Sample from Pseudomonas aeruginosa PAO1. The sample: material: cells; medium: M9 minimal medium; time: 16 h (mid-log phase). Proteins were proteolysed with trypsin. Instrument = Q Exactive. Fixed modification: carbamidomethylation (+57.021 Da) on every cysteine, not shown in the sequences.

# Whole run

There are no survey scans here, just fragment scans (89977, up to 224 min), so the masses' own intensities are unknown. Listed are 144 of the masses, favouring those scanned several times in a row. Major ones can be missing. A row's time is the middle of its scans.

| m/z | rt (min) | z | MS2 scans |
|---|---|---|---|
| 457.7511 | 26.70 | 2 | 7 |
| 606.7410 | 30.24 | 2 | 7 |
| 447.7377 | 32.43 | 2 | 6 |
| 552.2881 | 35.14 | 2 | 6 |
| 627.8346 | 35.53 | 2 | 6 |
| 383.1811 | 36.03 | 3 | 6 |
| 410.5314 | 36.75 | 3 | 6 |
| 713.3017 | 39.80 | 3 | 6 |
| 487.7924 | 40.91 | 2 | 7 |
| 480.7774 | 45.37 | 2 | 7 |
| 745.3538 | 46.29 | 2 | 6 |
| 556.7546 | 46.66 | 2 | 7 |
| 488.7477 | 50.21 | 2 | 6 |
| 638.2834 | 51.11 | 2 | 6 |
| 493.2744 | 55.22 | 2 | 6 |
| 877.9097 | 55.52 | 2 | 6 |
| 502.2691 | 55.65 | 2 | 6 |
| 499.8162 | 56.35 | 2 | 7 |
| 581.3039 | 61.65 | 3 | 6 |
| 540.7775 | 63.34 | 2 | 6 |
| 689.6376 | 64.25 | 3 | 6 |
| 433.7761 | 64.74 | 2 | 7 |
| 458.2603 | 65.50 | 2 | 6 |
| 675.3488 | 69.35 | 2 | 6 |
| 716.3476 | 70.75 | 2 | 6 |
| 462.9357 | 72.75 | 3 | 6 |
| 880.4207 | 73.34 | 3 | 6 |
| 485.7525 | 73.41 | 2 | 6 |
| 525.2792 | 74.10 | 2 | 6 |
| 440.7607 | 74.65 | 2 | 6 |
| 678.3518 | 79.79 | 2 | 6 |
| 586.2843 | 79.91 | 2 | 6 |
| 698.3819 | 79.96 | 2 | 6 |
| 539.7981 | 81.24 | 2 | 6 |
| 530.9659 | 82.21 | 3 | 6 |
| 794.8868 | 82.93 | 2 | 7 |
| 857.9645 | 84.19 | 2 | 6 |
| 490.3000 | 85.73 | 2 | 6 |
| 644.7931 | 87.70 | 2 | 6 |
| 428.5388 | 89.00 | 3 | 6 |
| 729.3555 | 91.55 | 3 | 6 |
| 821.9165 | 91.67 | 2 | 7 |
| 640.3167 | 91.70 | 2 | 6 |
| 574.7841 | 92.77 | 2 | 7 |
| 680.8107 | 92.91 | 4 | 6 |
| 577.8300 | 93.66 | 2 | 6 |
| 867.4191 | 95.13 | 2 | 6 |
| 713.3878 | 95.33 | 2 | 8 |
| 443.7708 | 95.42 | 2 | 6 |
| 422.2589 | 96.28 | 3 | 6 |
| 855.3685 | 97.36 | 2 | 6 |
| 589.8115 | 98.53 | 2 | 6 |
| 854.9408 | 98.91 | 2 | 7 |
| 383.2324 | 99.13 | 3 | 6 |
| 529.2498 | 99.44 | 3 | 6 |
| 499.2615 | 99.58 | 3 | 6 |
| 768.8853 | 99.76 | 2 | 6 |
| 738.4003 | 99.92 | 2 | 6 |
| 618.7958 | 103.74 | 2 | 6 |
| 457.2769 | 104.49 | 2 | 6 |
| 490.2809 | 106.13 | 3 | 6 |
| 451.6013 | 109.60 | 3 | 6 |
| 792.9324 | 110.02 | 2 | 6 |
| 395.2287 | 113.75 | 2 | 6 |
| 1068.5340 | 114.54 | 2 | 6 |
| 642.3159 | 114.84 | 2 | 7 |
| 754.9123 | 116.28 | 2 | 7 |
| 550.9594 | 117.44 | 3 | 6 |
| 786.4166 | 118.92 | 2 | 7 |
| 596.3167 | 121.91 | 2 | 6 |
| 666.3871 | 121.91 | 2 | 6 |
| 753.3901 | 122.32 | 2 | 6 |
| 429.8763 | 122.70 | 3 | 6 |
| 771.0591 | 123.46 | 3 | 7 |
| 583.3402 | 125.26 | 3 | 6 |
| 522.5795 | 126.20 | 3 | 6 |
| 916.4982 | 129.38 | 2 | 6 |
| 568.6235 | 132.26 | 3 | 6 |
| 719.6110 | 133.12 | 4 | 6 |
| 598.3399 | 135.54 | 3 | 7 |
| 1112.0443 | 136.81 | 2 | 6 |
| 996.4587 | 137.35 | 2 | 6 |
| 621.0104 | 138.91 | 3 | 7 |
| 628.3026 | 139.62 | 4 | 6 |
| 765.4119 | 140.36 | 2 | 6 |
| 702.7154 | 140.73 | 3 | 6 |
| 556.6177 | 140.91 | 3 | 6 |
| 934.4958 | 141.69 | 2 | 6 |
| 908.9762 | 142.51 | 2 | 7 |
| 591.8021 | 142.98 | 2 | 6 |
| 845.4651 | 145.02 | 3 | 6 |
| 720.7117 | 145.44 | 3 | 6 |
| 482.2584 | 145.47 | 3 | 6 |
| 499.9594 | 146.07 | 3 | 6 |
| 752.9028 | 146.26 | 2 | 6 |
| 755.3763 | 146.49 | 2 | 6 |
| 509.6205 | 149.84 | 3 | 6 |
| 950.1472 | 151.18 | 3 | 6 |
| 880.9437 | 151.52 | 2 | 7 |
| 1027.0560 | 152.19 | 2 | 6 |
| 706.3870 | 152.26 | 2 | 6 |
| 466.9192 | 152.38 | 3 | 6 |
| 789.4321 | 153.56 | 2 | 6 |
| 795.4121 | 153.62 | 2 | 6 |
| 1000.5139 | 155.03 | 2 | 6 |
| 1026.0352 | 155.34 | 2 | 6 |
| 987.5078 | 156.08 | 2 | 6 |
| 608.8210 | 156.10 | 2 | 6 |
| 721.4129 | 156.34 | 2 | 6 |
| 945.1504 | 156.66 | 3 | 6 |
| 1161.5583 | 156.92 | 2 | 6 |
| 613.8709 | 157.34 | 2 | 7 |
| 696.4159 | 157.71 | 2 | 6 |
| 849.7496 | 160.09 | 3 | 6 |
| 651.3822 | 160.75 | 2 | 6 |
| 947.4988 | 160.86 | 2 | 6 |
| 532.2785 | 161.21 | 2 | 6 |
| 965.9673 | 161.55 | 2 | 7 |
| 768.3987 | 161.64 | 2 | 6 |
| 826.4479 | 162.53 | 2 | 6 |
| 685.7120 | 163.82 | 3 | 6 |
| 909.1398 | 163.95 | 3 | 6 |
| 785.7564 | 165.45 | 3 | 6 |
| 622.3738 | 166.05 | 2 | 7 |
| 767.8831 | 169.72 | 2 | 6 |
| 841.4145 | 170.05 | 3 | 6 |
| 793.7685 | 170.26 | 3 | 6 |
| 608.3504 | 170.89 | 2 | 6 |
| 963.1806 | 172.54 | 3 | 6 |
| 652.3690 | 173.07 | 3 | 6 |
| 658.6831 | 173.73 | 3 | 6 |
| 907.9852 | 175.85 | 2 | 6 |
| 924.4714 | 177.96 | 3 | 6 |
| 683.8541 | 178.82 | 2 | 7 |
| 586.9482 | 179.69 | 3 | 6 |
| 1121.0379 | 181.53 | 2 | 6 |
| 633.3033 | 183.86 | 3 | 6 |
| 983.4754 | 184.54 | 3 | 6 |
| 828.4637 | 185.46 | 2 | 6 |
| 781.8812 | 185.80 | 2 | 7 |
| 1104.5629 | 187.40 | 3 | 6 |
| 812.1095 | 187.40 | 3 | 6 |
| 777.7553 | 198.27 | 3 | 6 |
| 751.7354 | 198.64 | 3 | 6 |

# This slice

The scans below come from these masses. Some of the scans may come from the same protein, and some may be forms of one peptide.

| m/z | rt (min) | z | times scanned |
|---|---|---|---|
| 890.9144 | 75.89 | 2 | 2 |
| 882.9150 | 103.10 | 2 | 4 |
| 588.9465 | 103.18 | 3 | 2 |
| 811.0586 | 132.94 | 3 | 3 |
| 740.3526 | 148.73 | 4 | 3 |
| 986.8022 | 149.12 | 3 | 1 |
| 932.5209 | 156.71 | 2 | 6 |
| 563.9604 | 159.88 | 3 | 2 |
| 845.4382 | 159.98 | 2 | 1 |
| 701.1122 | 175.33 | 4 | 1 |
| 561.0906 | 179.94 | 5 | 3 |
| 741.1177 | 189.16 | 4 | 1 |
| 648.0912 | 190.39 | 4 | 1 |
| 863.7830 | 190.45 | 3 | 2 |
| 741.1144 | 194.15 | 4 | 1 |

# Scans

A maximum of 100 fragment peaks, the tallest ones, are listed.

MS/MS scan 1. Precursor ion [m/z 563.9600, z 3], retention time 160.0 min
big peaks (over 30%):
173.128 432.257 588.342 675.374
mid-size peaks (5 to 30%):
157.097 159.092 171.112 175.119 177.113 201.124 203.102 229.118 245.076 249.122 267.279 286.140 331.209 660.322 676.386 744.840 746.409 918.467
Plausible peptides:
- TTLDEVLGDASGVTGVR - 99%
Assignments: int(GV) 157.097, int(LG) 171.112, int(VT-CO) 173.128, y1 175.119, int(VT) 201.124, b2 203.102, int(LD) 229.118, int(DE) 245.076, int(LGD) 286.140, y3 331.209, y4 432.257, y6 588.342, y7 675.374, y8 746.409, y10 918.467

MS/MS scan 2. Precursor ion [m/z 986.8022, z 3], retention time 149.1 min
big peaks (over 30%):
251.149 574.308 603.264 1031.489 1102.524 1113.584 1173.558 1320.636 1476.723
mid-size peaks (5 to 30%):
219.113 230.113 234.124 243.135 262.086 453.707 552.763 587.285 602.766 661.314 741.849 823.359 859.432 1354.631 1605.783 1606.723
Plausible peptides:
- IHGGSEGNATQTSIEGVFAAGDVADHVYR - 90%
Assignments: int(FA) 219.113, int(TQ) 230.113, int(IE) 243.135, b2 251.149, b10-H2O++ 453.707, y4 574.308, y11++ 587.285, b15++ 741.849, b9 823.359, y7 859.432, y9 1031.489, y10 1102.524, y11 1173.558, y12 1320.636, y27++ 1354.631, y14 1476.723, y15 1605.783

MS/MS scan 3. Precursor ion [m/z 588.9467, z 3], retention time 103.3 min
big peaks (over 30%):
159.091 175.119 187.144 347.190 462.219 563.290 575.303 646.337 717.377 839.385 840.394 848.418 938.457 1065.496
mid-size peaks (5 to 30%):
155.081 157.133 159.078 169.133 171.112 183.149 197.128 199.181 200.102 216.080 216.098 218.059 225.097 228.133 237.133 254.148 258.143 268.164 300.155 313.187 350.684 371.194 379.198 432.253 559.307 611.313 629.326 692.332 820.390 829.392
Plausible peptides:
- QAITSAGAGCMAALDAEK - 99%
Assignments: int(SA) 159.078, b2 200.102, int(SAG) 216.098, int(GC) 218.059, y2-H2O 258.143, int(ALD) 300.155, b3 313.187, y3 347.190, y7-NH3++ 350.684, int(AALD) 371.194, y4 462.219, y5 575.303, b7-H2O 611.313, b7 629.326, y6 646.337, y7 717.377, y8 848.418

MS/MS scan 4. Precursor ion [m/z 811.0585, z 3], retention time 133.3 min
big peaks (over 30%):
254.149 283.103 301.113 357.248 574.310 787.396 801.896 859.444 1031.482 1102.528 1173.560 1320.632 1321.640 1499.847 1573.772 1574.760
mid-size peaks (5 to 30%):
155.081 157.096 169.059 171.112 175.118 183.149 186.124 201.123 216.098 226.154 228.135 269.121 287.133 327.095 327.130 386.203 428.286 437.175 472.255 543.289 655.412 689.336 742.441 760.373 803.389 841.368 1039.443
Plausible peptides:
- EGNATATNVPGVFAAGDVADHVYR - 90%
Assignments: int(PG) 155.081, int(GV) 157.096, b2-H2O 169.059, int(VA) 171.112, y1 175.118, int(TN) 216.098, int(VPG) 254.149, b3-H2O 283.103, int(NAT) 287.133, b3 301.113, int(ATNV) 386.203, int(PGVFA) 472.255, int(PGVFAA) 543.289, y4 574.310, y5 689.336, y6 760.373, y15++ 787.396, b9-NH3 841.368, y7 859.444, y9 1031.482, y10 1102.528, y11 1173.560, y12 1320.632, y12 M+1 1321.640, y15 1573.772

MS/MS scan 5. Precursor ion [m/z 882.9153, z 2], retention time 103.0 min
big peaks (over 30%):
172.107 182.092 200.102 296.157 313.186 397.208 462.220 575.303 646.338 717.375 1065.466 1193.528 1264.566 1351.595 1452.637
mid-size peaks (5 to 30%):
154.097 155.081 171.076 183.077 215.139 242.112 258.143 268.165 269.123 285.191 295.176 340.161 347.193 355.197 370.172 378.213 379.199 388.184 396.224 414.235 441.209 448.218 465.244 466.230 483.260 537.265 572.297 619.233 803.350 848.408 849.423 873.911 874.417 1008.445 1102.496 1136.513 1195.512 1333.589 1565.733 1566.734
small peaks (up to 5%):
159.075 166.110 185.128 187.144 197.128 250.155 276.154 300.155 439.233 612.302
Same neutral mass as scan 3, in a different charge state and at about the same time. The peaks in common include that scan's b2, b3, y3, y4, y5, y6, y7 and y8.
Plausible peptides:
- QAITSAGAGCMAALDAEK - 99%
Assignments: int(SA) 159.075, a2 172.107, b2-H2O 182.092, b2-NH3 183.077, int(AI) 185.128, int(IT-CO) 187.144, int(IT-H2O) 197.128, b2 200.102, int(IT) 215.139, y2-H2O 258.143, y2 276.154, a3 285.191, b3-H2O 295.176, b3-NH3 296.157, int(ALD) 300.155, b3 313.186, y3 347.193, b4-H2O 396.224, b4-NH3 397.208, b4 414.235, y4 462.220, b5-H2O 483.260, b6 572.297, y5 575.303, b7-NH3 612.302, y6 646.338, y7 717.375, y8 848.408, prec-H2O++ 873.911, prec-H2O++ M+1 874.417, y9 1008.445, y10 1065.466, y11 1136.513, y12 1193.528, y13 1264.566, y14-H2O 1333.589, y14 1351.595, y15 1452.637, y16 1565.733, y16 M+1 1566.734

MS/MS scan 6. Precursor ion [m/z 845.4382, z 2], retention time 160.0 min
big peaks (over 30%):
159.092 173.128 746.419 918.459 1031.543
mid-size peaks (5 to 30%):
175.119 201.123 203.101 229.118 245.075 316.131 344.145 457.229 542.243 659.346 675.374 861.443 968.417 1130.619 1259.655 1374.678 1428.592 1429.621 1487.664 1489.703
Same neutral mass as scan 1, at another charge and at about the same time. Shared peaks include scan 1's b2, y1, y7, y8 and y10.
Plausible peptides:
- TTLDEVLGDASGVTGVR - 99%
Assignments: int(VT-CO) 173.128, y1 175.119, int(VT) 201.123, b2 203.101, int(LD) 229.118, int(DE) 245.075, int(DEV) 344.145, int(LDEV) 457.229, b5-H2O 542.243, y7 675.374, y8 746.419, y9 861.443, y10 918.459, y11 1031.543, y12 1130.619, y13 1259.655, y14 1374.678

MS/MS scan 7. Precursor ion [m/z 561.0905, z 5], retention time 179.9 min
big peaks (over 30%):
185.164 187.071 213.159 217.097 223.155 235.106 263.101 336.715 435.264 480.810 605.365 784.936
Plausible peptides:
- FDTEIVYDHIHTAELQQRPFTLK - 60%
Assignments: a2 235.106, b2 263.101, y5 605.365, y13++ 784.936

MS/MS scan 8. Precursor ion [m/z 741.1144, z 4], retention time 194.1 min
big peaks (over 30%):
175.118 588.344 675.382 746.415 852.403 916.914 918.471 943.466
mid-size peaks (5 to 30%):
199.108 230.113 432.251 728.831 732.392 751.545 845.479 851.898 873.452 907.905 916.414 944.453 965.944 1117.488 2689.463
Compared with scan 6, this peptide measures about 1271.57 Da heavier. The peaks in common include scan 6's y1, y7, y8 and y10.
Plausible peptides:
- AENGNVHLHWNTTLDEVLGDASGVTGVR - 90%
Assignments: y1 175.118, y4 432.251, y6 588.344, y7 675.382, b13-H2O++ 728.831, y8 746.415, b15++ 851.898, b16-NH3++ 907.905, b16++ 916.414, y10 918.471, b17++ 965.944

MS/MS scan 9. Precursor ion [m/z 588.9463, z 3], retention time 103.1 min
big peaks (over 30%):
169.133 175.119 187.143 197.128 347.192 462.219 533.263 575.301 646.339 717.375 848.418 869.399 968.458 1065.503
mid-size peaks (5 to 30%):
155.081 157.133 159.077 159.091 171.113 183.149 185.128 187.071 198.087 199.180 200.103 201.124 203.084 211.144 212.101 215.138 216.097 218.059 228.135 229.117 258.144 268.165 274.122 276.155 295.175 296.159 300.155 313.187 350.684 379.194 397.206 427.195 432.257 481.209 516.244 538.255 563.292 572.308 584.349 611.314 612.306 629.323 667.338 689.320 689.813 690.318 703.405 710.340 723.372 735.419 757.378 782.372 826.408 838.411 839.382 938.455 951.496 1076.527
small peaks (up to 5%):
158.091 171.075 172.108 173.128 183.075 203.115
Same neutral mass as scan 5, at another charge and at about the same time. Shared peaks include scan 5's b6, y2, y3, y4, y5, y6, y7 and y8.
Plausible peptides:
- QAITSAGAGCMAALDAEK - 99%
Assignments: a2 172.108, b2-NH3 183.075, int(SAG-H2O) 198.087, b2 200.103, int(SAG) 216.097, y2-H2O 258.144, int(MAA) 274.122, y2 276.155, b3-H2O 295.175, b3-NH3 296.159, int(ALD) 300.155, b3 313.187, y3 347.192, b4-NH3 397.206, y4 462.219, b6 572.308, y5 575.301, b7-H2O 611.314, b7 629.323, y6 646.339, y7 717.375, b9 757.378, y8 848.418
Apparently also in the isolation window: GITINTSHVEYDSAVR, charge 3, m/z 587.96; its peaks: b2 171.113, y1 175.119, y4 432.257, y6 710.340, y7 839.382, y8 938.455

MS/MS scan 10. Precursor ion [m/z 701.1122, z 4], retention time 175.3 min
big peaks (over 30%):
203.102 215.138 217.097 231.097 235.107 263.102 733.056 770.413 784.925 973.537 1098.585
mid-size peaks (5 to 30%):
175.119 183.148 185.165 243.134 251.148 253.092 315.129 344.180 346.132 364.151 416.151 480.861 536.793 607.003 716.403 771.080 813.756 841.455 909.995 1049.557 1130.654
Plausible peptides:
- FDTEIVYDHIHTAELQQRPFTLK - 90%
Assignments: a2 235.107, b2 263.102, int(TEI) 344.180, b3 364.151, y15+++ 607.003, y12++ 716.403, y19+++ 770.413, y13++ 784.925, y15++ 909.995, y18++ 1098.585, y9 1130.654

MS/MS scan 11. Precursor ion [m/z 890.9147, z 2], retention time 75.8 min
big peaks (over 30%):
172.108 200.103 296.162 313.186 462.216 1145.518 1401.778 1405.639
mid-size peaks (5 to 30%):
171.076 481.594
Relative to scan 3, the neutral mass is about 16.00 Da heavier. The peaks in common include that scan's b2, b3 and y4.
Plausible peptides:
- QAITSAGAGCM(+15.99)AALDAEK - 60%
Assignments: a2 172.108, b2 200.103, b3-NH3 296.162, b3 313.186, y4 462.216, y12-CH4SO 1145.518

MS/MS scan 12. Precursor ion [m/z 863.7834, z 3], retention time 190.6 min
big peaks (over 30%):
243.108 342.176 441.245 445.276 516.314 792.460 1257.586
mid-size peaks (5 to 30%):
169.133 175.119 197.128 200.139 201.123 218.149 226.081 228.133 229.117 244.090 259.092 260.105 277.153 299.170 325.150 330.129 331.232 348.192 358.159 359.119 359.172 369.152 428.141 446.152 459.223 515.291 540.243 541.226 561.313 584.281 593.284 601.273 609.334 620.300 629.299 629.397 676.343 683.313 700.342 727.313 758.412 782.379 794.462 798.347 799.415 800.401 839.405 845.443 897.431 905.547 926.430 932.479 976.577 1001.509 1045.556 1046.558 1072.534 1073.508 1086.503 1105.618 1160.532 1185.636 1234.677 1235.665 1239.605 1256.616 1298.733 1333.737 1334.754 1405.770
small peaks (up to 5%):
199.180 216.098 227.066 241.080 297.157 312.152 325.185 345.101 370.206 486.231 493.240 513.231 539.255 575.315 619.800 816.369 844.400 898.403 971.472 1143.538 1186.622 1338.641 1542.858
Plausible peptides:
- NQVVCVVGGGNTAVEEALYLANIAK - 99%
Assignments: y2-H2O 200.139, y2-NH3 201.123, int(NT) 216.098, y2 218.149, b2-NH3 226.081, int(QV) 228.133, int(VE) 229.117, int(EE-H2O) 241.080, b2 243.108, int(EE) 259.092, int(VC) 260.105, int(LY) 277.153, int(LAN) 299.170, b3-NH3 325.150, int(EEA) 330.129, y3 331.232, b3 342.176, int(ALY) 348.192, int(VEE) 358.159, int(VVC) 359.172, int(ANIA) 370.206, b4 441.245, y4 445.276, y5 516.314, b5 601.273, y6 629.397, b6-NH3 683.313, b6 700.342, b7-NH3 782.379, y7 792.460, b7 799.415, b8-NH3 839.405, y8 905.547, y9 976.577, y10 1105.618, y11 1234.677, b13 1256.616, y12 1333.737, b14-NH3 1338.641
Apparently also in the isolation window: DQDSLPVFDTSEPSFSYDSLWR, charge 3, m/z 864.39; its peaks: y1 175.119, b3 359.119, b4 446.152, y4 561.313, y5 676.343, y7 926.430, y8 1073.508, y9 1160.532, y10 1257.586

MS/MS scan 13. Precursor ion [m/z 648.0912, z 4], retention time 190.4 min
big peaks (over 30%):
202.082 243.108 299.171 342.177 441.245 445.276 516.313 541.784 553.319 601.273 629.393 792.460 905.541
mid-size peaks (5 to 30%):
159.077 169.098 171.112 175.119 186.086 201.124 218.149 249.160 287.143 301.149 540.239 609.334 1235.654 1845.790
Same neutral mass as scan 12, at another charge and at about the same time. The peaks in common include scan 12's b4, b5, y2, y4, y5, y6, y7 and y8.
Plausible peptides:
- NQVVCVVGGGNTAVEEALYLANIAK - 90%
Assignments: int(AV) 171.112, int(AN) 186.086, y2-NH3 201.124, y2 218.149, b2 243.108, int(LAN) 299.171, b3 342.177, b4 441.245, y4 445.276, y5 516.313, y10++ 553.319, b5 601.273, y6 629.393, y7 792.460, y8 905.541

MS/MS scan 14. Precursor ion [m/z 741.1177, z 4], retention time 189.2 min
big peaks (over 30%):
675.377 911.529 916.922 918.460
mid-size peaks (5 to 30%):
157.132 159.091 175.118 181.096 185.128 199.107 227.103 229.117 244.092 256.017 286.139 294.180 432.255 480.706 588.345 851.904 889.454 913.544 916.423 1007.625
The same precursor as scan 8, but 5 min earlier. The peaks in common include that scan's b15++, b16++, y1, y4, y6, y7 and y10.
Plausible peptides:
- AENGNVHLHWNTTLDEVLGDASGVTGVR - 90%
Assignments: immonium W 159.091, y1 175.118, int(GDA) 244.092, int(LGD) 286.139, y4 432.255, y6 588.345, y7 675.377, b15++ 851.904, b16++ 916.423, b16++ M+1 916.922, y10 918.460

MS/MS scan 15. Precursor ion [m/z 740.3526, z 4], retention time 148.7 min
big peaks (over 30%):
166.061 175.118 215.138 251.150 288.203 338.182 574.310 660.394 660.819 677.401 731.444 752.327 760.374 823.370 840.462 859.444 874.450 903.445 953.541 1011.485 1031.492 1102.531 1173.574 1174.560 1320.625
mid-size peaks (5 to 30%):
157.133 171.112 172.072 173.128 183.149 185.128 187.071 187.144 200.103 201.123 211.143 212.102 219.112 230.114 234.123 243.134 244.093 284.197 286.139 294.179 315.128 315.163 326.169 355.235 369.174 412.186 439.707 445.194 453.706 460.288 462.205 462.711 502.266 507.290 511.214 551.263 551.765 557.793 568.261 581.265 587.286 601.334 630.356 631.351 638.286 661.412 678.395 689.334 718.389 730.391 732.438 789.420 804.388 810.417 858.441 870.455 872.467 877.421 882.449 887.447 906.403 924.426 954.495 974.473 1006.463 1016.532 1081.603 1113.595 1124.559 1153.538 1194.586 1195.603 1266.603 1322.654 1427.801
The same neutral mass as scan 2, at another charge and at about the same time. Shared peaks include that scan's b9, y4, y7, y9, y10, y11, y11++ and y12.
Plausible peptides:
- IHGGSEGNATQTSIEGVFAAGDVADHVYR - 99%
Assignments: int(VA) 171.112, int(GN) 172.072, int(SI-CO) 173.128, y1 175.118, int(EG) 187.071, int(AAG) 200.103, int(SI) 201.123, int(TQ-H2O) 212.102, int(IE-CO) 215.138, int(FA) 219.112, int(TQ) 230.114, int(IE) 243.134, int(AGD) 244.093, b2 251.150, int(EGV) 286.139, int(AAGD) 315.128, y2 338.182, b9++ 412.186, b10-H2O++ 453.706, b10++ 462.711, y10++ 551.765, b12-H2O++ 568.261, y4 574.310, b6 581.265, y11++ 587.286, b7 638.286, y12++ 660.819, y5 689.334, b8 752.327, y6 760.374, b9 823.370, y7 859.444, y17++ 903.445, b10-H2O 906.403, b10 924.426, y8 974.473, y9 1031.492, y10 1102.531, b12 1153.538, y11 1173.574, y12 1320.625
Apparently also in the isolation window: LPYQVQQDEADAQASLATIR, charge 3, m/z 739.71; its peaks: b2 211.143, y2 288.203, y4 460.288, b4 502.266, b5 601.334, y7 731.444

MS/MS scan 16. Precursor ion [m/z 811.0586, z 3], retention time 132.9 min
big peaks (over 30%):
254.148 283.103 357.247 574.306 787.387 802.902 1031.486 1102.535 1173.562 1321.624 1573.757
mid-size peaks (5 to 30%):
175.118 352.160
The same precursor as scan 4 and at about the same time. The peaks in common include that scan's y1, y4, y9, y10, y11, y15 and y15++.
Plausible peptides:
- EGNATATNVPGVFAAGDVADHVYR - 90%
Assignments: y1 175.118, int(VPG) 254.148, b3-H2O 283.103, int(DHV) 352.160, y4 574.306, y15++ 787.387, y9 1031.486, y10 1102.535, y11 1173.562, y15 1573.757

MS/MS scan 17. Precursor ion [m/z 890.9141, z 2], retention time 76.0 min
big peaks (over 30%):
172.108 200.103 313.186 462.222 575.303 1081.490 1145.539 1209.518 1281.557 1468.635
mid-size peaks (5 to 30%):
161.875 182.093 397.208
Against scan 3, the neutral mass is about 16.00 Da heavier. Shared peaks include scan 3's b2, b3, y4 and y5.
Plausible peptides:
- QAITSAGAGCM(+15.99)AALDAEK - 90%
Assignments: a2 172.108, b2-H2O 182.093, b2 200.103, b3 313.186, b4-NH3 397.208, y4 462.222, y5 575.303, y12 1209.518, y15 1468.635

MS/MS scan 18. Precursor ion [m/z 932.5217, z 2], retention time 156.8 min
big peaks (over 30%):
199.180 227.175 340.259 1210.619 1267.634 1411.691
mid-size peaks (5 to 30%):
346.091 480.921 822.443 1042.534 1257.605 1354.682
Plausible peptides:
- LIILGSGPAGYTAAVYAAR - 90%
Assignments: a2 199.180, b2 227.175, b3 340.259, y8 822.443, y10 1042.534, y12 1210.619, y13 1267.634, y14 1354.682, y15 1411.691

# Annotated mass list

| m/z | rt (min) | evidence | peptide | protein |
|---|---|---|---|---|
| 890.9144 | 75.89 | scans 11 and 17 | QAITSAGAGCM(+15.99)AALDAEK | trxB1 |
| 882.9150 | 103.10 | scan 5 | QAITSAGAGCMAALDAEK | trxB1 |
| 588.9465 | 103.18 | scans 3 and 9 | QAITSAGAGCMAALDAEK | trxB1 |
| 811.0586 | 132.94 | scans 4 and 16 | EGNATATNVPGVFAAGDVADHVYR | a variant or close relative of trxB1 |
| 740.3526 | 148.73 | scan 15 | IHGGSEGNATQTSIEGVFAAGDVADHVYR | trxB1 |
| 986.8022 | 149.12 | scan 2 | IHGGSEGNATQTSIEGVFAAGDVADHVYR | trxB1 |
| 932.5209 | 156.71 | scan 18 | LIILGSGPAGYTAAVYAAR | trxB1 |
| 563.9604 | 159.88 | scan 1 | TTLDEVLGDASGVTGVR | trxB1 |
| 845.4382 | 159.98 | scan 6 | TTLDEVLGDASGVTGVR | trxB1 |
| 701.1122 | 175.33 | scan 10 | FDTEIVYDHIHTAELQQRPFTLK | trxB1 |
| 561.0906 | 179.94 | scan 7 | FDTEIVYDHIHTAELQQRPFTLK (uncertain) | trxB1, if the peptide is right |
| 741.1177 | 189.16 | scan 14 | AENGNVHLHWNTTLDEVLGDASGVTGVR | trxB1 |
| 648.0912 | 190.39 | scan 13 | NQVVCVVGGGNTAVEEALYLANIAK | trxB1 |
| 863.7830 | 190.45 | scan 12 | NQVVCVVGGGNTAVEEALYLANIAK | trxB1 |
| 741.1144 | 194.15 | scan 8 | AENGNVHLHWNTTLDEVLGDASGVTGVR | trxB1 |

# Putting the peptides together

- Scans 1, 2, 3, 4, 5, 6, 8, 9, 10, 12, 13, 14, 15, 16, 17 and 18: 8 peptides of Thioredoxin reductase (trxB1, Q9I0M2) or of its close relatives. Scans 7 and 11 may belong here too.